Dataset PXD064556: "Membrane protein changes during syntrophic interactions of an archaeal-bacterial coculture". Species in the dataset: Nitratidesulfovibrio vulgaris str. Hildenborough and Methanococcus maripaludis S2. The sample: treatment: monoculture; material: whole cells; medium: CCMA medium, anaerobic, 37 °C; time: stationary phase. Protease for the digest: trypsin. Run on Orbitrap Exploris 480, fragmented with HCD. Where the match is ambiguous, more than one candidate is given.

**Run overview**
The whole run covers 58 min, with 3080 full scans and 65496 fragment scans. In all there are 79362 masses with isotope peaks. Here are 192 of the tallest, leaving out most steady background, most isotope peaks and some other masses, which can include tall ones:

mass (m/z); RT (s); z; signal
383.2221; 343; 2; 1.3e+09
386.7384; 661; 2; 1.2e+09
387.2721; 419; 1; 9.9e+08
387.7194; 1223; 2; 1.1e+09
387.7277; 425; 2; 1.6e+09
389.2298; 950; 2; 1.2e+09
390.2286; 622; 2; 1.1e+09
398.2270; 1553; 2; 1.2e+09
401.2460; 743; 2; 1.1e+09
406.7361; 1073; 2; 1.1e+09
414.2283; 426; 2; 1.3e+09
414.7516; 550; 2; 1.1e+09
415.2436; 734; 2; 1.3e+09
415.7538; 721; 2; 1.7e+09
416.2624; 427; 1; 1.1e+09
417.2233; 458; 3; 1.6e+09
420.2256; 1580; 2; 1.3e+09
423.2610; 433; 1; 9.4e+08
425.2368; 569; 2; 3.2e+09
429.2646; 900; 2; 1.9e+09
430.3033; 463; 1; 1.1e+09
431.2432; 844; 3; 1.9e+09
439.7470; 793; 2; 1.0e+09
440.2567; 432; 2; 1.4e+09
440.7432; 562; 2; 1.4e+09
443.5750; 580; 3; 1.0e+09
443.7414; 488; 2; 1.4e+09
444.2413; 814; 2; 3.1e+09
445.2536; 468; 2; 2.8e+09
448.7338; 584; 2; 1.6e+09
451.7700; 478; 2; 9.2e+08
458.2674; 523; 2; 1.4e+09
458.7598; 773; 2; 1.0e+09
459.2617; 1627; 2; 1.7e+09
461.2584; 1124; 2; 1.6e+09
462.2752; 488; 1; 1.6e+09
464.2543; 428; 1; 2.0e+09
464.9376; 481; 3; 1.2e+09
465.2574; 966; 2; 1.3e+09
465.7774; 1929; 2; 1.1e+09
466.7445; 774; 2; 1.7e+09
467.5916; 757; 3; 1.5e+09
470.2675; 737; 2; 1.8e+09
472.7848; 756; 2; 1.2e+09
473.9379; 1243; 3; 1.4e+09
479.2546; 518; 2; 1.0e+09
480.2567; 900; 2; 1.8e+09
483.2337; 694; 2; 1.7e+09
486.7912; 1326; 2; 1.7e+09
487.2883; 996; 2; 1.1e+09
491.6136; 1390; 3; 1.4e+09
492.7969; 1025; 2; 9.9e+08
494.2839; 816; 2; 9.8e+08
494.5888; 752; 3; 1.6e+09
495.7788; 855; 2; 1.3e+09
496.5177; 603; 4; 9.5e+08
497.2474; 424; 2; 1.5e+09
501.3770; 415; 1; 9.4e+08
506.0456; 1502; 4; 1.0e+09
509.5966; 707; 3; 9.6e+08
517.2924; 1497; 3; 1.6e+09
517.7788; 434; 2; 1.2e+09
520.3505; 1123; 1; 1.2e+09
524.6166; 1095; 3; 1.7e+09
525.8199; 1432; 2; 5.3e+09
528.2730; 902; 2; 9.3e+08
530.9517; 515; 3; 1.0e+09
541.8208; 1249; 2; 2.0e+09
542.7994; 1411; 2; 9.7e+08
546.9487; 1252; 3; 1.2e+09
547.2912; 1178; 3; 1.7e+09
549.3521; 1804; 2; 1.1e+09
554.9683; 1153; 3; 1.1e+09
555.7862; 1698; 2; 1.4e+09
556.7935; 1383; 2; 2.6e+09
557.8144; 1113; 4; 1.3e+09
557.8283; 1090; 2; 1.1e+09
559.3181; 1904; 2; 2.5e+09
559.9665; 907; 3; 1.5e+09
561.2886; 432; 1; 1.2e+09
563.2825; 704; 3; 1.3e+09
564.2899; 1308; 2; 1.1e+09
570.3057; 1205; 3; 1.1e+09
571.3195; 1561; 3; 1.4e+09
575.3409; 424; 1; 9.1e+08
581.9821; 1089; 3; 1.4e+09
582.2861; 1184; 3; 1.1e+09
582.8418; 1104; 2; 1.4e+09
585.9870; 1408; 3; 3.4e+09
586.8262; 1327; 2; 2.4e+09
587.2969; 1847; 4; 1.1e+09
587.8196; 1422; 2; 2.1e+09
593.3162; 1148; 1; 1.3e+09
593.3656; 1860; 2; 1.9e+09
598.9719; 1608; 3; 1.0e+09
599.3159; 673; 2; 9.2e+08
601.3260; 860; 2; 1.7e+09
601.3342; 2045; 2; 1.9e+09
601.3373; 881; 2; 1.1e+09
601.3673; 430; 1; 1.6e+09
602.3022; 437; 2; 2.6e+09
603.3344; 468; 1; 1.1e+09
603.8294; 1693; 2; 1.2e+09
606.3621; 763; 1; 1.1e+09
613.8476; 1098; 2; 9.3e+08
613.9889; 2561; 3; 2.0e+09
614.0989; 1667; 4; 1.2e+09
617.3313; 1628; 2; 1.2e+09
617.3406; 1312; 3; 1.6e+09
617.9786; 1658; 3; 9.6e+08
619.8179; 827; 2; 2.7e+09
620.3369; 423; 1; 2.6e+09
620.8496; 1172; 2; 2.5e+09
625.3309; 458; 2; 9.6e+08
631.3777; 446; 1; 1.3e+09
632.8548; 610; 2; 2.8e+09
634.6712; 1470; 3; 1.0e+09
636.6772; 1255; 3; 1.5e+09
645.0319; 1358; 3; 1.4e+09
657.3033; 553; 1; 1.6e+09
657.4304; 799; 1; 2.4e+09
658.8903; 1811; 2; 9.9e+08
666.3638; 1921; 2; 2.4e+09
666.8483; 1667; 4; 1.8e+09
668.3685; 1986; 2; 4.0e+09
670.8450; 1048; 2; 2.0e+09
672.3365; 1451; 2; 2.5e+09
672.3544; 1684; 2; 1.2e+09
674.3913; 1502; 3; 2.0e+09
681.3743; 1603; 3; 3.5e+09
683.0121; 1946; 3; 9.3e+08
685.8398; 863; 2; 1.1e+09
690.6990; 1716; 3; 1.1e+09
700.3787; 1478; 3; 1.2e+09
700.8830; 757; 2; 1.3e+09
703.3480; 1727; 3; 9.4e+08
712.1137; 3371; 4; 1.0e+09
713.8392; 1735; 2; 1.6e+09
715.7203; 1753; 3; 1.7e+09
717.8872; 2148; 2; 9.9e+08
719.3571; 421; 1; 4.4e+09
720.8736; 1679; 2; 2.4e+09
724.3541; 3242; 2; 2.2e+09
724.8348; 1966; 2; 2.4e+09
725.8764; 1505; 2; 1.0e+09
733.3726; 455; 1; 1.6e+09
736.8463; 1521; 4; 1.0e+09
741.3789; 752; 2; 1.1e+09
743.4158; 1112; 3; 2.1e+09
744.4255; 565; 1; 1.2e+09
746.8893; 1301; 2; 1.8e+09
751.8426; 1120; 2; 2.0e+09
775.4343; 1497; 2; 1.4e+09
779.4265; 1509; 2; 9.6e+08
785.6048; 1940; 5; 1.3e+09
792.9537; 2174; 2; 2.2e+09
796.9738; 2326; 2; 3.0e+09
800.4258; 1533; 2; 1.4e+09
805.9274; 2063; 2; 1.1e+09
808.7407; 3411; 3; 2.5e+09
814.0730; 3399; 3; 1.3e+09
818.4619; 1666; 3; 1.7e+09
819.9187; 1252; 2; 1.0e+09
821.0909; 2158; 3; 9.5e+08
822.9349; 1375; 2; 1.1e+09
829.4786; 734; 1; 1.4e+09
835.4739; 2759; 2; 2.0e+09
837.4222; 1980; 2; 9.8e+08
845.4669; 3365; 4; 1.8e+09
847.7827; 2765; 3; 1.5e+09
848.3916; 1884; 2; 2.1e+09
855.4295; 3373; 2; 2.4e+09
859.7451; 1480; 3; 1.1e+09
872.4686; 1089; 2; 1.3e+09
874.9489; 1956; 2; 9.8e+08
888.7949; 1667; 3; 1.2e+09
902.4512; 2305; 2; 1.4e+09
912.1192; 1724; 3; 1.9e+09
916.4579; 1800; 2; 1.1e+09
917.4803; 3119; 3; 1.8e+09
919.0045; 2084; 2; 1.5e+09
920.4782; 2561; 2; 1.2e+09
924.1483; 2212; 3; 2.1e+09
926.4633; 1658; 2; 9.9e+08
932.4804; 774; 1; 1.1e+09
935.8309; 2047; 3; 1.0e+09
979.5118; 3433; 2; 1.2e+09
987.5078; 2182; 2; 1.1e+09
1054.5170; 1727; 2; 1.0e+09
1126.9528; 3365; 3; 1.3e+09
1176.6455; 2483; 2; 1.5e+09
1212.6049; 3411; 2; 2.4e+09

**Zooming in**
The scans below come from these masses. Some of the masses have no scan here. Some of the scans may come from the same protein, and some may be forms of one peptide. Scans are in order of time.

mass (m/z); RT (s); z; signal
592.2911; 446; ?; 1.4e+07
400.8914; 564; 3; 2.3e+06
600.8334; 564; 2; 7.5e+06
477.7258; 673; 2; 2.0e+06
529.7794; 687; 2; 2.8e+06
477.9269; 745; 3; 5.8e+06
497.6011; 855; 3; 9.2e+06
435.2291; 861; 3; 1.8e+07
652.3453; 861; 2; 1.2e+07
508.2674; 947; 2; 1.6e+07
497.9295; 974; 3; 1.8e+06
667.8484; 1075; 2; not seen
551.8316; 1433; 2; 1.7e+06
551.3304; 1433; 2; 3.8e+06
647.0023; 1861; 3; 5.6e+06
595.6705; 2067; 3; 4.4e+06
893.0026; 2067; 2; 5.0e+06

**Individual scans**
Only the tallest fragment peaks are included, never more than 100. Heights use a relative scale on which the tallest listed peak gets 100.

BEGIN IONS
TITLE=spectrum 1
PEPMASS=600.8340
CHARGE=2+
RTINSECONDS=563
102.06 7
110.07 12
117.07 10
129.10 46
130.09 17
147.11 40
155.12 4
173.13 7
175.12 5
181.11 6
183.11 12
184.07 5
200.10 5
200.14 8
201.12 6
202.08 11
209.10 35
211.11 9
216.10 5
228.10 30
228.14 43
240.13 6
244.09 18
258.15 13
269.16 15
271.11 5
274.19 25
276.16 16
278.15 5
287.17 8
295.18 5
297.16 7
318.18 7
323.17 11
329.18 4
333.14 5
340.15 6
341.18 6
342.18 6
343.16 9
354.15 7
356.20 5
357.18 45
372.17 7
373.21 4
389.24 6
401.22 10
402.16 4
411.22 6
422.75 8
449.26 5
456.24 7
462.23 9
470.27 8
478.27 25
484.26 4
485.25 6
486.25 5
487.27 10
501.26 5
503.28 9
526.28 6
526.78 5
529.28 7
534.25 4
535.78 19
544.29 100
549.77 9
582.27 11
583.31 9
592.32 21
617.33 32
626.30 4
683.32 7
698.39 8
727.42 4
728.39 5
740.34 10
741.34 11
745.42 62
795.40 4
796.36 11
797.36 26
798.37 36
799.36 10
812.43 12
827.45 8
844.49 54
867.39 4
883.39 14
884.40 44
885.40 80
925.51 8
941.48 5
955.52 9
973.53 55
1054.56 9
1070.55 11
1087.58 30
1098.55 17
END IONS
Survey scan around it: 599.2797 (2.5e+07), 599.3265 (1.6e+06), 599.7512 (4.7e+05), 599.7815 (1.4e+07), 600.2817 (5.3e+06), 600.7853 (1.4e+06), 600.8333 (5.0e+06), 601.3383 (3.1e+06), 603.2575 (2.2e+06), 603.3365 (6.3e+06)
Call: INEVKNNLEK [confident]
Source protein: Chromosome partition protein Smc (smc1, Q6LXF4)
Peak labels: 102.06 = Imm-E; 129.10 = y1-H2O; 130.09 = y1-NH3; 147.11 = y1; 200.14 = a2; 211.11 = b2-NH3; 216.10 = int(NE-CO); 228.14 = b2; 244.09 = int(NE); 258.15 = y2-H2O; 276.16 = y2; 329.18 = a3; 340.15 = b3-NH3; 341.18 = b6-NH3 2+; 342.18 = int(NNL); 343.16 = int(NEV); 357.18 = b3; 389.24 = y3; 422.75 = y7 2+; 456.24 = b4; 470.27 = int(KNNL); 478.27 = y8-H2O 2+; 487.27 = y8 2+; 503.28 = y4; 535.78 = y9-NH3 2+; 544.29 = y9 2+; 592.32 = p-NH3 2+; 617.33 = y5; 698.39 = b6; 727.42 = y6-H2O; 728.39 = y6-NH3; 745.42 = y6; 795.40 = b7-NH3; 812.43 = b7; 844.49 = y7; 925.51 = b8; 955.52 = y8-H2O; 973.53 = y8; 1054.56 = b9; 1070.55 = y9-NH3; 1087.58 = y9
Another precursor seems to contribute: GGSISGGGYGSGGGK [z=2] - 202.08 = b3; 318.18 = y4; 462.23 = y6; 796.36 = y10; 883.39 = y11

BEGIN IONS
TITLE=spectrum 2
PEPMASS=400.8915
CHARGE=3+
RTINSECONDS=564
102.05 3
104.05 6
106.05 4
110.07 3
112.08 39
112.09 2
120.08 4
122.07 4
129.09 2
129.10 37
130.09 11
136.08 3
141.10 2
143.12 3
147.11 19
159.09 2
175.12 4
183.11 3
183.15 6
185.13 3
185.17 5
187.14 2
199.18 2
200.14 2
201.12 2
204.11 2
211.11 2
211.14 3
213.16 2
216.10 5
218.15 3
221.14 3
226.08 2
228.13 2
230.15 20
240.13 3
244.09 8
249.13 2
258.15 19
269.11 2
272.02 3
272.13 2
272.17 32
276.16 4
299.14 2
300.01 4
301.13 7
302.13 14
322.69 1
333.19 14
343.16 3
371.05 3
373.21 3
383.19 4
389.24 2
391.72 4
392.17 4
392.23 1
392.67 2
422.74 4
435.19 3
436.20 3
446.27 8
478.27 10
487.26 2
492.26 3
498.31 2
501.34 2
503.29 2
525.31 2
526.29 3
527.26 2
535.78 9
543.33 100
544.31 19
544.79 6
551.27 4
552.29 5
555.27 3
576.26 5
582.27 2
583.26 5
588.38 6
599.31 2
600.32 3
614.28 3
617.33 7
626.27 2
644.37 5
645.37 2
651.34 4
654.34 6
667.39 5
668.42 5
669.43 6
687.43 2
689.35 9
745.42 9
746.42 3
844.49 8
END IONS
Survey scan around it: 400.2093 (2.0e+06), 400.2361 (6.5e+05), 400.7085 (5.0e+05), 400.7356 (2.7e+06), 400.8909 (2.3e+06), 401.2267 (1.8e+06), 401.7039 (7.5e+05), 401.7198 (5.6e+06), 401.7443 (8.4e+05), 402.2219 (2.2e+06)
Same neutral mass as scan 1, at another charge and at about the same time. The peaks in common include scan 1's y2, y3, y4, y5, y6, y7, y7 2+ and y8 2+.
Call: INEVKNNLEK [confident]
Source protein: Chromosome partition protein Smc (smc1, Q6LXF4)
Peak labels: 102.05 = Imm-E; 129.10 = y1-H2O; 130.09 = y1-NH3; 147.11 = y1; 200.14 = a2; 211.11 = b2-NH3; 228.13 = b2; 258.15 = y2-H2O; 276.16 = y2; 373.21 = y6 2+; 389.24 = y3; 422.74 = y7 2+; 478.27 = y8-H2O 2+; 487.26 = y8 2+; 503.29 = y4; 535.78 = y9-NH3 2+; 599.31 = y5-H2O; 617.33 = y5; 745.42 = y6; 844.49 = y7

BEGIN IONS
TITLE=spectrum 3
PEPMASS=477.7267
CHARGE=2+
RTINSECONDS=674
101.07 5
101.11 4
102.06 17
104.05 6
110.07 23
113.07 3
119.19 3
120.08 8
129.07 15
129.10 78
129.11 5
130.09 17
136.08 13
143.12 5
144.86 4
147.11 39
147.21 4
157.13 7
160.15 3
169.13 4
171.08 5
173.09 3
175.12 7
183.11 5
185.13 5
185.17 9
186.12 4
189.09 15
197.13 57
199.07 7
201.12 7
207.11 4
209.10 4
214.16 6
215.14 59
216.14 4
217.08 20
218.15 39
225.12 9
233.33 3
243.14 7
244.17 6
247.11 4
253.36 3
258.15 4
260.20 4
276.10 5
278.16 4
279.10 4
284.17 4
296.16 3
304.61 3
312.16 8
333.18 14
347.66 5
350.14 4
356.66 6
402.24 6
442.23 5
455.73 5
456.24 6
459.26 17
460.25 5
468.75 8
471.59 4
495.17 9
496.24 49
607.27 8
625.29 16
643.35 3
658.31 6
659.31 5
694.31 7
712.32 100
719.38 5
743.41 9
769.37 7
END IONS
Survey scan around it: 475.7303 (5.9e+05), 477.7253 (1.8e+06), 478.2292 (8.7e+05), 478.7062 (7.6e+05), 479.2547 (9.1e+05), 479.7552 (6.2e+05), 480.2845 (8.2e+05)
Call: EISEYDAK [confident]
Source protein: Chromosome partition protein Smc (smc1, Q6LXF4)
Peak labels: 101.11 = Imm-K; 102.06 = a1; 129.10 = y1-H2O; 130.09 = y1-NH3; 136.08 = Imm-Y; 147.11 = y1; 189.09 = int(SE-CO); 199.07 = int(SE-H2O); 201.12 = y2-NH3; 215.14 = a2; 217.08 = int(SE); 218.15 = y2; 225.12 = b2-H2O; 243.14 = b2; 279.10 = int(YD); 312.16 = b3-H2O; 333.18 = y3; 347.66 = y6-H2O 2+; 350.14 = int(YDA); 356.66 = y6 2+; 495.17 = int(SEYD); 496.24 = y4; 607.27 = y5-H2O; 625.29 = y5; 694.31 = y6-H2O; 712.32 = y6

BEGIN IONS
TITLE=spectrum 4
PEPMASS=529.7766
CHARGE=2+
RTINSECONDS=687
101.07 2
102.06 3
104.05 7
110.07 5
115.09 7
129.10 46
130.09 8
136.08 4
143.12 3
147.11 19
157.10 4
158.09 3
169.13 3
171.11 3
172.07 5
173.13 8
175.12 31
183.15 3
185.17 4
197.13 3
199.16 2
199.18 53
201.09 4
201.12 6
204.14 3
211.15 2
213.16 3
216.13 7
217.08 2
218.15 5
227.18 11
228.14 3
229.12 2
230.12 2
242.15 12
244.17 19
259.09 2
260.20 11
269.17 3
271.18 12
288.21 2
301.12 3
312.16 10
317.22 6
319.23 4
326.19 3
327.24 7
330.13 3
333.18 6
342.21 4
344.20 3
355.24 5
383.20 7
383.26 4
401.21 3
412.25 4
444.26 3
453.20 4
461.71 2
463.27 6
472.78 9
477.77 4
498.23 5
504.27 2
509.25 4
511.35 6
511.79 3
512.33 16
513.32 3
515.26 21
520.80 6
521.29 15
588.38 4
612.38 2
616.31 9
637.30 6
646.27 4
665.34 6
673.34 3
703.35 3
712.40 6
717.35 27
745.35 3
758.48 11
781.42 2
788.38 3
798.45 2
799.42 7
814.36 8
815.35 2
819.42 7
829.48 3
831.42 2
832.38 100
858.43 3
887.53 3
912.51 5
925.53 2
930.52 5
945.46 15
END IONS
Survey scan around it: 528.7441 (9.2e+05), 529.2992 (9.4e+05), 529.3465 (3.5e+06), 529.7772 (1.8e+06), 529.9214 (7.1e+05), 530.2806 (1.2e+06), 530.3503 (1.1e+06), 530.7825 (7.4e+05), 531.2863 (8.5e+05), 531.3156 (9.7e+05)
Call: IIDTTPNER [fairly confident]
Source protein: Chromosome partition protein Smc (smc1, Q6LXF4)
Peak labels: 102.06 = Imm-E; 158.09 = y1-NH3; 175.12 = y1; 199.18 = a2; 227.18 = b2; 342.21 = b3; 498.23 = y4-NH3; 515.26 = y4; 616.31 = y5; 717.35 = y6; 814.36 = y7-H2O; 815.35 = y7-NH3; 832.38 = y7; 945.46 = y8

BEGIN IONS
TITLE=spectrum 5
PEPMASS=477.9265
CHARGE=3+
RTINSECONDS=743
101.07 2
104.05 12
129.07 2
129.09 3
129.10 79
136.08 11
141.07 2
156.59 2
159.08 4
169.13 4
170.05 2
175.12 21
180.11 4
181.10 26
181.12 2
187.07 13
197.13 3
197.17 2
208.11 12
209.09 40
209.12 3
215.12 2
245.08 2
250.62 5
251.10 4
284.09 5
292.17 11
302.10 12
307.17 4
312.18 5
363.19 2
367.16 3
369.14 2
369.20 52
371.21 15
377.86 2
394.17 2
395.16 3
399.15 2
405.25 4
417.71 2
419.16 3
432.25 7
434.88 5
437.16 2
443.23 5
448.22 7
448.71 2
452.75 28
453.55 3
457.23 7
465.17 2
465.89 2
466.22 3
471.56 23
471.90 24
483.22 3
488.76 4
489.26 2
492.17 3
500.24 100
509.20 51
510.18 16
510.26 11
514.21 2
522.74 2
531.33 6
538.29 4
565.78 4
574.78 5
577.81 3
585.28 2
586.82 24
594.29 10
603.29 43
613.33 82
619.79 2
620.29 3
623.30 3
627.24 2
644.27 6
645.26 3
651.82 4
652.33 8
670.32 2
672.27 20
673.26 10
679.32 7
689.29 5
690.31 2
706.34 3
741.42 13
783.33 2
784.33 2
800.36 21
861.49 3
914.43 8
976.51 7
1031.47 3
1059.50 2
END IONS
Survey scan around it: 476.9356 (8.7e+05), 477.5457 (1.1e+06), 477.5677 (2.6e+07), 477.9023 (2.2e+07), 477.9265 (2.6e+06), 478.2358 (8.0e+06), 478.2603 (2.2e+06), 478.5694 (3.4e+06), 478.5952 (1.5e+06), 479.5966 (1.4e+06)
Call: KMPVDSDKVGISR [fairly confident]
Source protein: Chromosome partition protein Smc (smc1, Q6LXF4)
Peak labels: 104.05 = Imm-M; 175.12 = y1; 432.25 = y4; 488.76 = y9 2+; 531.33 = y5; 538.29 = y10 2+; 577.81 = y11-H2O 2+; 586.82 = y11 2+; 652.33 = y12 2+; 861.49 = y8; 976.51 = y9

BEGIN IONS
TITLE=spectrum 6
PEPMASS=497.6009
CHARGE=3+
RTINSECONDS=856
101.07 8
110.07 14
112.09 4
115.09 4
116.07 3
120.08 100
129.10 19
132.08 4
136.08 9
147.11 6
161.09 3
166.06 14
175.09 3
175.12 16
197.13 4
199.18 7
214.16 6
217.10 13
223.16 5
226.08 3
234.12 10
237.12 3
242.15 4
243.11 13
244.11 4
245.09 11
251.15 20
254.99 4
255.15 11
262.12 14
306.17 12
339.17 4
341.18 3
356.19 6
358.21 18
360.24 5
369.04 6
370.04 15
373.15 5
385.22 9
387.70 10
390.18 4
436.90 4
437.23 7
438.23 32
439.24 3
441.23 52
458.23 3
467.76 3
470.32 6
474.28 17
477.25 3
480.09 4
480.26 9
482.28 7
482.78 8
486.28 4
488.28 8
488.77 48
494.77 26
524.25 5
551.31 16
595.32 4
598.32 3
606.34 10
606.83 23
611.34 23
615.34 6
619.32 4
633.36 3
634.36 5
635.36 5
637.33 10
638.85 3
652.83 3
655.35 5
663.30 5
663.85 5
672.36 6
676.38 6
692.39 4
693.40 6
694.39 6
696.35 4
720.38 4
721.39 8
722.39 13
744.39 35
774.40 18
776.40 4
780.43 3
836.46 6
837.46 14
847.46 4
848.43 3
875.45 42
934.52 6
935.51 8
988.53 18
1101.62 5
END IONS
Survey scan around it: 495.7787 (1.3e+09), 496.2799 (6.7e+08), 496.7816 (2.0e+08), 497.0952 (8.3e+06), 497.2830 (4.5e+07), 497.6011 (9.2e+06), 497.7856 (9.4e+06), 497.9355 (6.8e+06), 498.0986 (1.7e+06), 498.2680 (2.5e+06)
Call: FNQLITYHNGKR [confident]
Source protein: Chromosome partition protein Smc (smc1, Q6LXF4)
Peak labels: 101.07 = Imm-Q; 110.07 = Imm-H; 112.09 = Imm-R-NH3; 120.08 = Imm-F; 136.08 = Imm-Y; 175.12 = y1; 214.16 = int(QL-CO); 234.12 = a2; 242.15 = int(QL); 243.11 = int(NQ); 244.11 = b2-H2O; 245.09 = b2-NH3; 262.12 = b2; 306.17 = y5 2+; 356.19 = int(NQL); 360.24 = y3; 373.15 = b3-NH3; 387.70 = y6 2+; 390.18 = b3; 437.23 = int(HNGK); 438.23 = y7 2+; 474.28 = y4; 494.77 = y8 2+; 551.31 = y9 2+; 606.83 = y10-NH3 2+; 611.34 = y5; 615.34 = y10 2+; 663.85 = y11-NH3 2+; 672.36 = y11 2+; 774.40 = y6; 875.45 = y7; 988.53 = y8; 1101.62 = y9

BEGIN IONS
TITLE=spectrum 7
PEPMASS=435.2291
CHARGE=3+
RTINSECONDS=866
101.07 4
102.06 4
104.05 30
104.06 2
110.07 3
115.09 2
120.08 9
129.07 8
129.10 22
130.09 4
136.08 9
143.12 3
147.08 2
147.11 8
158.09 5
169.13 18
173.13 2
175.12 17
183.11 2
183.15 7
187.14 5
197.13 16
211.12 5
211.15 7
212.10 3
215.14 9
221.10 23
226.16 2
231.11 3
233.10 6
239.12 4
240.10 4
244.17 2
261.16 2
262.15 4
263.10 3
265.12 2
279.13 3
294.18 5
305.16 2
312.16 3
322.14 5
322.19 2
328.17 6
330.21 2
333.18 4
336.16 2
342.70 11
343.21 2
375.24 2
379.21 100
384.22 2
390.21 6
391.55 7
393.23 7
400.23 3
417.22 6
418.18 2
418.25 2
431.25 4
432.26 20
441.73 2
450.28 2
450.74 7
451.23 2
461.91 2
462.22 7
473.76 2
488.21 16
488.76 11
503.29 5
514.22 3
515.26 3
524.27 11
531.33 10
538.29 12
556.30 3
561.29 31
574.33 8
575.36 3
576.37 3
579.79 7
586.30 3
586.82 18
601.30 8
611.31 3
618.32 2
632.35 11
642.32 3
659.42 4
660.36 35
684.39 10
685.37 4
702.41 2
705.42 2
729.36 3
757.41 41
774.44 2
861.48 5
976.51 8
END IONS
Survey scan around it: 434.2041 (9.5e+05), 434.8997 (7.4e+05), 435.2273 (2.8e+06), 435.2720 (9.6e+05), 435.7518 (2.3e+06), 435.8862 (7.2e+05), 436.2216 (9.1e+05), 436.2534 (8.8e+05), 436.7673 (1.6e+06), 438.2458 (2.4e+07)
Compared with scan 5, the neutral mass is about 128.09 Da lighter. Recurring here: scan 5's y1, y4, y5, y8, y9, y9 2+, y10 2+ and y11 2+.
Call: MPVDSDKVGISR [confident]
Source protein: Chromosome partition protein Smc (smc1, Q6LXF4)
Peak labels: 104.05 = Imm-M; 158.09 = y1-NH3; 175.12 = y1; 262.15 = y2; 312.16 = int(PVD); 328.17 = b3; 330.21 = y6 2+; 375.24 = y3; 379.21 = y7-NH3 2+; 391.55 = y11 3+; 431.25 = y8 2+; 432.26 = y4; 488.76 = y9 2+; 514.22 = int(PVDSD); 531.33 = y5; 538.29 = y10 2+; 586.82 = y11 2+; 659.42 = y6; 757.41 = y7-NH3; 774.44 = y7; 861.48 = y8; 976.51 = y9
Another precursor seems to contribute: RESDLQALQSR [z=3] - 390.21 = y3; 488.21 = b4; 503.29 = y4; 574.33 = y5; 601.30 = b5; 729.36 = b6

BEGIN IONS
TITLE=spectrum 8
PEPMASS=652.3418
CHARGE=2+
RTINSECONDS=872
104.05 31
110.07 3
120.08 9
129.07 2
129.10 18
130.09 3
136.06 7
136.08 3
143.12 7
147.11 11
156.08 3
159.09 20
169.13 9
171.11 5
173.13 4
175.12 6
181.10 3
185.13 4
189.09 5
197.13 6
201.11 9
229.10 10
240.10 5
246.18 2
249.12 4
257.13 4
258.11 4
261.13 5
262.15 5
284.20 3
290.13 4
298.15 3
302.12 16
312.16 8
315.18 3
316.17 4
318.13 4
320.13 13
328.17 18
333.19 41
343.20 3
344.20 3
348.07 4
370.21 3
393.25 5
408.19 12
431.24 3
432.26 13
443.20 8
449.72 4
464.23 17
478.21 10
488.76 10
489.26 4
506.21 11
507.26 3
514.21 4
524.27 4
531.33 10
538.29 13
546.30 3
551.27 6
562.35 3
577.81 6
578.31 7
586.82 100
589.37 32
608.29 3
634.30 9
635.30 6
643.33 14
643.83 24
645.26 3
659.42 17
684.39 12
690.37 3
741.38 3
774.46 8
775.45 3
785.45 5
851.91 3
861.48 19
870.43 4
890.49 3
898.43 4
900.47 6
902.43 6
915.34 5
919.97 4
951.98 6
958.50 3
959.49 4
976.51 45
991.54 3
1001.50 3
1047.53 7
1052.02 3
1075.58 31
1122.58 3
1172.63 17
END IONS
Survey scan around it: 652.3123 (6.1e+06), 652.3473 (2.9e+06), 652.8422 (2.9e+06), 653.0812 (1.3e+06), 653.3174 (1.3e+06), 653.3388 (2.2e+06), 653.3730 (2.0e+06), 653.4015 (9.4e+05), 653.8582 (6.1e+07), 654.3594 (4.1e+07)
Same neutral mass as scan 7, in a different charge state and at about the same time. The peaks in common include that scan's y5, y6, y8, y8 2+, y9, y9 2+, y10 2+ and y11 2+.
Call: MPVDSDKVGISR [confident]
Source protein: Chromosome partition protein Smc (smc1, Q6LXF4)
Peak labels: 104.05 = Imm-M; 143.12 = int(GI-CO); 169.13 = int(PV-CO); 171.11 = int(GI); 175.12 = y1; 197.13 = int(PV); 201.11 = a2; 229.10 = b2; 262.15 = y2; 312.16 = int(PVD); 328.17 = b3; 343.20 = int(DKV); 431.24 = y8 2+; 432.26 = y4; 443.20 = b4; 488.76 = y9 2+; 514.21 = int(PVDSD); 531.33 = y5; 538.29 = y10 2+; 577.81 = y11-H2O 2+; 578.31 = y11-H2O 2+ isotope; 586.82 = y11 2+; 643.33 = p-H2O 2+; 643.83 = p-NH3 2+; 645.26 = b6; 659.42 = y6; 861.48 = y8; 958.50 = y9-H2O; 959.49 = y9-NH3; 976.51 = y9; 1075.58 = y10; 1172.63 = y11

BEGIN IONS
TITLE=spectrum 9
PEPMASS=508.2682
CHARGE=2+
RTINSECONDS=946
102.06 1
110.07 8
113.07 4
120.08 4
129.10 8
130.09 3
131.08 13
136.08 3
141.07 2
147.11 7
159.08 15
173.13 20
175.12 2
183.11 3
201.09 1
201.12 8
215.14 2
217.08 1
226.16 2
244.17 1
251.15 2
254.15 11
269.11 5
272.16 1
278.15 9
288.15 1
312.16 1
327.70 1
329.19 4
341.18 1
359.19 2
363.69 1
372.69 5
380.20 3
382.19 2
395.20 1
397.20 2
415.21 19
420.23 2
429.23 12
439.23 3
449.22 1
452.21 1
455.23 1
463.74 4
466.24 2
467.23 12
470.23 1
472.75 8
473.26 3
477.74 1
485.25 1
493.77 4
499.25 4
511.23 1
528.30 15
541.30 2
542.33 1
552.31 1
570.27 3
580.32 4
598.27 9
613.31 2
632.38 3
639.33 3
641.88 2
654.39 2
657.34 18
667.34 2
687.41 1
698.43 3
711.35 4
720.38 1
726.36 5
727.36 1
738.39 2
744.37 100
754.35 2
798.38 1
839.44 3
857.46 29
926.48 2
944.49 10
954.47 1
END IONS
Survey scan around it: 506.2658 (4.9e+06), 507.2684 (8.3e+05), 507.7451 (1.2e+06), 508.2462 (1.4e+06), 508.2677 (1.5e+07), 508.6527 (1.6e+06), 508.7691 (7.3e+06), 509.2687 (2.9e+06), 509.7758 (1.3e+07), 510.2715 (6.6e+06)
Call: ASLSEIHMK [confident]
Source protein: Chromosome partition protein Smc (smc1, Q6LXF4)
Peak labels: 102.06 = Imm-E; 110.07 = Imm-H; 129.10 = y1-H2O; 130.09 = y1-NH3; 131.08 = a2; 141.07 = b2-H2O; 147.11 = y1; 159.08 = b2; 173.13 = int(SL-CO); 183.11 = int(SL-H2O); 201.12 = int(SL); 217.08 = int(SE); 244.17 = a3; 251.15 = int(IH); 254.15 = b3-H2O; 269.11 = int(HM); 272.16 = b3; 278.15 = y2; 288.15 = int(SLS); 341.18 = b4-H2O; 359.19 = b4; 363.69 = y6-H2O 2+; 372.69 = y6 2+; 380.20 = int(EIH); 382.19 = int(IHM); 397.20 = y3-H2O; 415.21 = y3; 420.23 = y7-H2O 2+; 429.23 = y7 2+; 463.74 = y8-H2O 2+; 467.23 = int(SEIH); 470.23 = b5-H2O; 472.75 = y8 2+; 511.23 = int(EIHM); 528.30 = y4; 639.33 = y5-H2O; 657.34 = y5; 720.38 = b7-H2O; 726.36 = y6-H2O; 738.39 = b7; 744.37 = y6; 839.44 = y7-H2O; 857.46 = y7; 926.48 = y8-H2O; 944.49 = y8

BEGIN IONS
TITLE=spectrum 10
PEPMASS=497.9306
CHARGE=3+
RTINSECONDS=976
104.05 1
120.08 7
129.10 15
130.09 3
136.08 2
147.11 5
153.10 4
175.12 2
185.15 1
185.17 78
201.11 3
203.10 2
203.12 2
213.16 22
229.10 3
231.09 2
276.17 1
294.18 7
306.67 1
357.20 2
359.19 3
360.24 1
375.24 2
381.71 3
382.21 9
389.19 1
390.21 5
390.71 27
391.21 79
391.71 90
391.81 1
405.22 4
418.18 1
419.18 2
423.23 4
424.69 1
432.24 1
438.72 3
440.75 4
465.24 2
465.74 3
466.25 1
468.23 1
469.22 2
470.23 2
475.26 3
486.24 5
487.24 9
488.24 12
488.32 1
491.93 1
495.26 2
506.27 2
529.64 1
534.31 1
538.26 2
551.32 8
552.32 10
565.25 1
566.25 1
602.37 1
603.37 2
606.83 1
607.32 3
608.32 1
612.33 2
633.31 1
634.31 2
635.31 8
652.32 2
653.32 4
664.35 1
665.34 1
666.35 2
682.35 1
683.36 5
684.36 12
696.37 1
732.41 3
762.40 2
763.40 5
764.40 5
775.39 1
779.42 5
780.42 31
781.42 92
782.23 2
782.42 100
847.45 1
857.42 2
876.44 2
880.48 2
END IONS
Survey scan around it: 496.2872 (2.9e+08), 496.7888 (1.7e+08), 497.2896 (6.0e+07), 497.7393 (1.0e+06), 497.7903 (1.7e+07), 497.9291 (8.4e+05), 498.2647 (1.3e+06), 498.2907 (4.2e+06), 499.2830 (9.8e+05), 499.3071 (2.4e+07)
Against scan 6, this peptide measures about 0.99 Da heavier. The peaks in common include scan 6's y1 and y3. Shifted by that mass, divided by the ion's charge: scan 6's y4 to 475.26, y5 to 612.33, y5 2+ to 306.67, y6 to 775.39, y7 to 876.44.
Call: FNQLITYHN[Deamidated]GKR [tentative]
Source protein: Chromosome partition protein Smc (smc1, Q6LXF4), if the peptide is right
Peak labels: 120.08 = Imm-F; 136.08 = Imm-Y; 175.12 = y1; 306.67 = y5 2+; 360.24 = y3; 438.72 = y7 2+; 475.26 = y4; 486.24 = b4-NH3; 491.93 = p-H2O 3+; 495.26 = y8 2+; 606.83 = y10-H2O 2+; 607.32 = y10-NH3 2+; 612.33 = y5; 664.35 = y11-NH3 2+; 775.39 = y6; 876.44 = y7

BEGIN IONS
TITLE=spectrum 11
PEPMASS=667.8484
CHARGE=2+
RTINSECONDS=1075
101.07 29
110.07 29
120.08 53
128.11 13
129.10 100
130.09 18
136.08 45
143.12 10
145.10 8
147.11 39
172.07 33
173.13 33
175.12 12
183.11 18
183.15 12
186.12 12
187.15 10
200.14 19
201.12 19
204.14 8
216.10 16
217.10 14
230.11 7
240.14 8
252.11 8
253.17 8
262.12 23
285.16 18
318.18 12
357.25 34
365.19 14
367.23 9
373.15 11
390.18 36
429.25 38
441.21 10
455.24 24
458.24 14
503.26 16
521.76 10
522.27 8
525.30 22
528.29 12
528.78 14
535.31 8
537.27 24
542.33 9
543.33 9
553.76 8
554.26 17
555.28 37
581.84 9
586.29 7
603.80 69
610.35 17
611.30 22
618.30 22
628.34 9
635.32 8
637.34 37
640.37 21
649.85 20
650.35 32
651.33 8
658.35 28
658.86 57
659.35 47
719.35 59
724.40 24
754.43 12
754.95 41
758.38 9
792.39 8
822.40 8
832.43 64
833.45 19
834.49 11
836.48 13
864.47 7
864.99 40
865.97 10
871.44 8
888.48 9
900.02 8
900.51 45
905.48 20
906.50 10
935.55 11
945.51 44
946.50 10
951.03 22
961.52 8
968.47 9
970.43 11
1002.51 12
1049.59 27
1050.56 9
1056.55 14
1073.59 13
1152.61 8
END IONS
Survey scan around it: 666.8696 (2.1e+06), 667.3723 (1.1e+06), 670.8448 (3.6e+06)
Compared with scan 6, the neutral mass is about 156.10 Da lighter. Recurring here: that scan's b2 and b3. Shifted by that mass: that scan's y3 to 204.14 (y2 here), y4 to 318.18 (y3 here), y5 to 455.24 (y4 here), y6 to 618.30 (y5 here), y7 to 719.35 (y6 here).
Call: FNQLITYHNGK [confident]
Source protein: Chromosome partition protein Smc (smc1, Q6LXF4)
Peak labels: 101.07 = Imm-Q; 110.07 = Imm-H; 120.08 = Imm-F; 129.10 = y1-H2O; 130.09 = y1-NH3; 136.08 = Imm-Y; 147.11 = y1; 186.12 = y2-H2O; 204.14 = y2; 262.12 = b2; 318.18 = y3; 373.15 = b3-NH3; 390.18 = b3; 455.24 = y4; 503.26 = b4; 528.29 = y9-H2O 2+; 528.78 = y9-NH3 2+; 618.30 = y5; 719.35 = y6; 832.43 = y7; 945.51 = y8; 1056.55 = y9-NH3; 1073.59 = y9

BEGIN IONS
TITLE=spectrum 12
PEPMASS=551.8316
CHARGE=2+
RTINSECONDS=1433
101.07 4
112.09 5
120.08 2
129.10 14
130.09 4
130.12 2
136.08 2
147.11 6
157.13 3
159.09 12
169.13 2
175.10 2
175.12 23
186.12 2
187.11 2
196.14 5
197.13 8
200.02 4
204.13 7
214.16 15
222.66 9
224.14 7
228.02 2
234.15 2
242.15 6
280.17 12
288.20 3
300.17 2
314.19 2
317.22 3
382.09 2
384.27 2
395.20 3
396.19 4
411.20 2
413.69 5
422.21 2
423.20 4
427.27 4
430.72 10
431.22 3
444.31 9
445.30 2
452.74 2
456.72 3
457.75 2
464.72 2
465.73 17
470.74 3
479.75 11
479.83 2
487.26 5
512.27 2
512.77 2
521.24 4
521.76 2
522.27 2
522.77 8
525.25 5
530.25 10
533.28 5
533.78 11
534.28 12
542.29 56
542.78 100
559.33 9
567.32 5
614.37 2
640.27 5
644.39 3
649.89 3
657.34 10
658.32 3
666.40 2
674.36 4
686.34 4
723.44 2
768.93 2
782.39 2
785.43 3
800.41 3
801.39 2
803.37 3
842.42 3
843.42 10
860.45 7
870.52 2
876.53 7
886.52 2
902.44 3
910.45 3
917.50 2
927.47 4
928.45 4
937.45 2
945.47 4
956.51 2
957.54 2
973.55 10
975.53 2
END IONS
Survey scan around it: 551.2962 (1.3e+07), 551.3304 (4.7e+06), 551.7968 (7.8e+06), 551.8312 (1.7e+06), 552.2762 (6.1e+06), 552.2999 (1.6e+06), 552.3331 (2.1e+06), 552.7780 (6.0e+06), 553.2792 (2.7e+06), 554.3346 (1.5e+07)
Call: KSEILDVIGK with an M+1 precursor [leaning]
Source protein: Chromosome partition protein Smc (smc1, Q6LXF4), if the peptide is right
Peak labels: 129.10 = y1-H2O; 130.09 = y1-NH3; 147.11 = y1; 186.12 = y2-H2O; 187.11 = y2-NH3; 204.13 = y2; 314.19 = y6-NH3 2+; 317.22 = y3; 644.39 = y6; 785.43 = b7; 886.52 = y8; 973.55 = y9

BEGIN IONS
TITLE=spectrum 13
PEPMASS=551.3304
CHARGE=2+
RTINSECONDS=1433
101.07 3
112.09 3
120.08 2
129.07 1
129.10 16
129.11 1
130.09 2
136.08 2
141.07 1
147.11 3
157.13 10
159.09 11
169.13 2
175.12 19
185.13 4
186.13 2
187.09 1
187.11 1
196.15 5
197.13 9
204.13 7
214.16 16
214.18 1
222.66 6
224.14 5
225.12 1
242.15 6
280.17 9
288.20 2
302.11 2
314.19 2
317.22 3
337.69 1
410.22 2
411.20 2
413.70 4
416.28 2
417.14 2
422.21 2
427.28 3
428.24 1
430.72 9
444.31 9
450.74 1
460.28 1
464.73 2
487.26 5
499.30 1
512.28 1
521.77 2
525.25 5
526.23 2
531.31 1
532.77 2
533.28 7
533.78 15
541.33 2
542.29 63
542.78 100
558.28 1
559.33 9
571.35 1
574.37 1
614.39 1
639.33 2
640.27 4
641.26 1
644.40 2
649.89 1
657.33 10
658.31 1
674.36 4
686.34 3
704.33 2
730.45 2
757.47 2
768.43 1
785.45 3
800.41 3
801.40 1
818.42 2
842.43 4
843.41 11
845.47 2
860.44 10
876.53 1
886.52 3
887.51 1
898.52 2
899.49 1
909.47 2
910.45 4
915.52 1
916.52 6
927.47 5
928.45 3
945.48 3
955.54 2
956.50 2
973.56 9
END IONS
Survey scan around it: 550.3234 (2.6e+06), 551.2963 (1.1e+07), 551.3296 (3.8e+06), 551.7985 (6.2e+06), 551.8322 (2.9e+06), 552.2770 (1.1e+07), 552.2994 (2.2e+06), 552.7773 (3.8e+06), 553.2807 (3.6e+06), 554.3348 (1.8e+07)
Call: KSEILDVIGK [fairly confident]
Source protein: Chromosome partition protein Smc (smc1, Q6LXF4)
Peak labels: 129.10 = y1-H2O; 130.09 = y1-NH3; 147.11 = y1; 186.13 = y2-H2O; 187.11 = y2-NH3; 204.13 = y2; 314.19 = y6-NH3 2+; 317.22 = y3; 416.28 = y4; 531.31 = y5; 571.35 = b5; 644.40 = y6; 785.45 = b7; 886.52 = y8; 898.52 = b8; 955.54 = b9; 973.56 = y9

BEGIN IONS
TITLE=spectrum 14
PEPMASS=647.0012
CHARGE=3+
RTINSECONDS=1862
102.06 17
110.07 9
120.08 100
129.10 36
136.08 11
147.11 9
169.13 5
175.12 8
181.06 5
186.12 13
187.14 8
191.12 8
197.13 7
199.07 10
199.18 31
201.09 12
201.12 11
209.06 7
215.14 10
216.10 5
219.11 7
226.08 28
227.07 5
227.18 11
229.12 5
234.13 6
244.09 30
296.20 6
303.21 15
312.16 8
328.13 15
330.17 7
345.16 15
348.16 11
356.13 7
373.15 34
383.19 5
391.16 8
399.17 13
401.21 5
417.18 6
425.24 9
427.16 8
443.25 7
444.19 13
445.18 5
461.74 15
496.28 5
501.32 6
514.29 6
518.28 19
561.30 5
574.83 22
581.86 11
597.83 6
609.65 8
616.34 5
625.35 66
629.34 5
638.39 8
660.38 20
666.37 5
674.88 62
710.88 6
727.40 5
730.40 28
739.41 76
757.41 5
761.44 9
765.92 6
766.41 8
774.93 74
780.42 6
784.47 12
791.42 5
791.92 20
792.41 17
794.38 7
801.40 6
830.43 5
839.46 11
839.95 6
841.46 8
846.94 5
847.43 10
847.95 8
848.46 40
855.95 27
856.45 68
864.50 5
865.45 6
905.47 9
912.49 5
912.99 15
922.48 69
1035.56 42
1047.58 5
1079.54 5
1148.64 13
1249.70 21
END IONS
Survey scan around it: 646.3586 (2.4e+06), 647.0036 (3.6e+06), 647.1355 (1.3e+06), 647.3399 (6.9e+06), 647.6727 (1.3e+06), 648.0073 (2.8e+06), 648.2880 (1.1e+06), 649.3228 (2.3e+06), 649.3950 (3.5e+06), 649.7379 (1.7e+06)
Call: ENFAEVTLIFDNKDRK [confident]
Source protein: Chromosome partition protein Smc (smc1, Q6LXF4)
Peak labels: 102.06 = a1; 120.08 = Imm-F; 129.10 = y1-H2O; 147.11 = y1; 187.14 = int(TL-CO); 191.12 = int(FA-CO); 197.13 = int(TL-H2O); 199.18 = int(LI-CO); 201.09 = int(AE); 201.12 = int(VT); 215.14 = int(TL); 216.10 = a2; 219.11 = int(FA); 226.08 = b2-H2O; 227.07 = b2-NH3; 227.18 = int(LI); 229.12 = int(EV); 244.09 = b2; 303.21 = y2; 312.16 = int(EVT-H2O); 330.17 = int(EVT); 348.16 = int(FAE); 373.15 = b3-H2O; 391.16 = b3; 401.21 = int(AEVT); 443.25 = int(EVTL); 444.19 = b4-H2O; 461.74 = y7 2+; 518.28 = y8 2+; 574.83 = y9 2+; 616.34 = y10-H2O 2+; 625.35 = y10 2+; 660.38 = y5; 666.37 = y11-NH3 2+; 674.88 = y11 2+; 730.40 = y12-H2O 2+; 739.41 = y12 2+; 765.92 = y13-H2O 2+; 766.41 = y13-NH3 2+; 774.93 = y13 2+; 839.95 = y14-NH3 2+; 848.46 = y14 2+; 922.48 = y7; 1035.56 = y8; 1148.64 = y9; 1249.70 = y10

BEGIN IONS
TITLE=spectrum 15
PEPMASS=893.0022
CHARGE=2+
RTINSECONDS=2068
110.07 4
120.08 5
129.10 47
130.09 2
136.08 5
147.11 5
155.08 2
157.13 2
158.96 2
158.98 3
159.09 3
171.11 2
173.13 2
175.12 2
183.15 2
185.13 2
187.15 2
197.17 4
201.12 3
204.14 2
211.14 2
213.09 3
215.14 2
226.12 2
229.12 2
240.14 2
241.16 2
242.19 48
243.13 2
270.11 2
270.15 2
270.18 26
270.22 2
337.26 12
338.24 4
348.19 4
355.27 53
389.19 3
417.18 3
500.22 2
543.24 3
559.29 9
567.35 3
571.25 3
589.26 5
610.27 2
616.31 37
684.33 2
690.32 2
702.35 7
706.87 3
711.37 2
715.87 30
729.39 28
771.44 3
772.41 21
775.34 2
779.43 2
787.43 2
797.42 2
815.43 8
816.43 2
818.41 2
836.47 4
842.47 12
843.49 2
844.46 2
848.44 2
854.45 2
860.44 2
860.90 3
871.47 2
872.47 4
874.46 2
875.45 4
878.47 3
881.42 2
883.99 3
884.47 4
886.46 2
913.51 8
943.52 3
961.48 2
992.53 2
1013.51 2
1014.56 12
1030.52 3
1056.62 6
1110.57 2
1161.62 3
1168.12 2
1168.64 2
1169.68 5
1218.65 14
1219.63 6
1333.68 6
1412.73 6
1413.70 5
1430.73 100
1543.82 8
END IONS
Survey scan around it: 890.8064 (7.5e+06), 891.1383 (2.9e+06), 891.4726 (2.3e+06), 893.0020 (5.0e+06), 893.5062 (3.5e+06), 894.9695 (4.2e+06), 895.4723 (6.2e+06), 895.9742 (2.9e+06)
Call: LKIPDGFTAILGPNGSGK [confident]
Source protein: Chromosome partition protein Smc (smc1, Q6LXF4)
Peak labels: 120.08 = Imm-F; 129.10 = y1-H2O; 130.09 = y1-NH3; 147.11 = y1; 155.08 = int(GP); 157.13 = int(AI-CO); 171.11 = int(LG); 183.15 = int(IP-CO); 185.13 = int(AI); 204.14 = y2; 211.14 = int(IP); 213.09 = int(PD); 242.19 = b2; 270.11 = int(PDG); 337.26 = b3-H2O; 338.24 = b3-NH3; 348.19 = y4; 355.27 = b3; 417.18 = int(PDGF); 559.29 = y6; 567.35 = b5; 589.26 = int(PDGFTA); 616.31 = y7; 706.87 = y15-H2O 2+; 715.87 = y15 2+; 729.39 = y8; 771.44 = b7; 772.41 = y16 2+; 836.47 = y17 2+; 842.47 = y9; 883.99 = p-H2O 2+; 913.51 = y10; 943.52 = b9; 1014.56 = y11; 1056.62 = b10; 1161.62 = y12; 1218.65 = y13; 1333.68 = y14; 1412.73 = y15-H2O; 1413.70 = y15-NH3; 1430.73 = y15; 1543.82 = y16

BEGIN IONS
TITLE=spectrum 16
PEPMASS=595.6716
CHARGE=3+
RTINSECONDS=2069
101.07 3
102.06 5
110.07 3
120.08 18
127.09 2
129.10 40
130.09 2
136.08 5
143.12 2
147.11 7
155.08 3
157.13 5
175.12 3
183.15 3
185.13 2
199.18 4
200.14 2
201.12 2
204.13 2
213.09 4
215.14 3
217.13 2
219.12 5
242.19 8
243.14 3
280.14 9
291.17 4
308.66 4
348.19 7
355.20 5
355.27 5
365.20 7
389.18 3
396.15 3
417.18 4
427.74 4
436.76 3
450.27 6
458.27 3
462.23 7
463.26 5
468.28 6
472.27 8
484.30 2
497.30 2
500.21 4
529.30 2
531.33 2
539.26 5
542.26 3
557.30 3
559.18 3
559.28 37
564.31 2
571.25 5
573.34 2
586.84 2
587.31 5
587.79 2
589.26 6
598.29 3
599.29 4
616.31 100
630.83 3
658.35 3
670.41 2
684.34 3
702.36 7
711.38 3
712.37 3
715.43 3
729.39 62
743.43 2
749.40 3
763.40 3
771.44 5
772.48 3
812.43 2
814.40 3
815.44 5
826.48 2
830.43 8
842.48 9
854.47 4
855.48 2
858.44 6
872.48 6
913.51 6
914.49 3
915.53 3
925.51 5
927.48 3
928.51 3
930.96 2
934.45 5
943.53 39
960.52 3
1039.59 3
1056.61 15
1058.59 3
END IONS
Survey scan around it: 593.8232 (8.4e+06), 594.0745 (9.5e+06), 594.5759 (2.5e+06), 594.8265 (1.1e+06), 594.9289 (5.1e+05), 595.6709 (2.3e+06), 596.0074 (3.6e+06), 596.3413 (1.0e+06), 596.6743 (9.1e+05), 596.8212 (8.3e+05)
Same neutral mass as scan 15, in a different charge state and at about the same time. The peaks in common include scan 15's y1, y2, y4, y6, y7, y8, y9 and y10.
Call: LKIPDGFTAILGPNGSGK [confident]
Source protein: Chromosome partition protein Smc (smc1, Q6LXF4)
Peak labels: 120.08 = Imm-F; 127.09 = int(GP-CO); 129.10 = y1-H2O; 130.09 = y1-NH3; 147.11 = y1; 155.08 = int(GP); 157.13 = int(AI-CO); 185.13 = int(AI); 204.13 = y2; 213.09 = int(PD); 242.19 = b2; 280.14 = y6 2+; 291.17 = y3; 308.66 = y7 2+; 348.19 = y4; 355.27 = b3; 365.20 = y8 2+; 417.18 = int(PDGF); 427.74 = b8-H2O 2+; 462.23 = y5; 463.26 = b9-H2O 2+; 472.27 = b9 2+; 542.26 = y6-NH3; 559.28 = y6; 589.26 = int(PDGFTA); 598.29 = y7-H2O; 616.31 = y7; 711.38 = y8-H2O; 712.37 = y8-NH3; 729.39 = y8; 771.44 = b7; 842.48 = y9; 872.48 = b8; 913.51 = y10; 915.53 = a9; 925.51 = b9-H2O; 943.53 = b9; 1039.59 = b10-NH3; 1056.61 = b10

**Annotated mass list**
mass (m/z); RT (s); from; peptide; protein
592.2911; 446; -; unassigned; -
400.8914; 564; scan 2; INEVKNNLEK; smc1
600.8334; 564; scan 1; INEVKNNLEK; smc1
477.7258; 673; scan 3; EISEYDAK; smc1
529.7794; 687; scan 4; IIDTTPNER; smc1
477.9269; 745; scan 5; KMPVDSDKVGISR; smc1
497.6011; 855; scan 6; FNQLITYHNGKR; smc1
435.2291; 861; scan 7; MPVDSDKVGISR; smc1
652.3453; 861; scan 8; MPVDSDKVGISR; smc1
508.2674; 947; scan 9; ASLSEIHMK; smc1
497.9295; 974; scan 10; FNQLITYHN[Deamidated]GKR (uncertain); smc1, if the peptide is right
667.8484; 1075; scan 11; FNQLITYHNGK; smc1
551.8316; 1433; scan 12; KSEILDVIGK with an M+1 precursor (uncertain); smc1, if the peptide is right
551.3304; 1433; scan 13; KSEILDVIGK; smc1
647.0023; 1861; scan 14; ENFAEVTLIFDNKDRK; smc1
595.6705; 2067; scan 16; LKIPDGFTAILGPNGSGK; smc1
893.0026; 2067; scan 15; LKIPDGFTAILGPNGSGK; smc1

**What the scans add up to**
- Scans 1, 2, 3, 4, 5, 6, 7, 8, 9, 11, 13, 14, 15 and 16: 11 peptides of Chromosome partition protein Smc (smc1, Q6LXF4). These scans cover residues 2-10, 20-37, 61-100, 139-148, 167-175, 213-222 and 279-286 of its 1189 residues. Scans 10 and 12 may belong here too.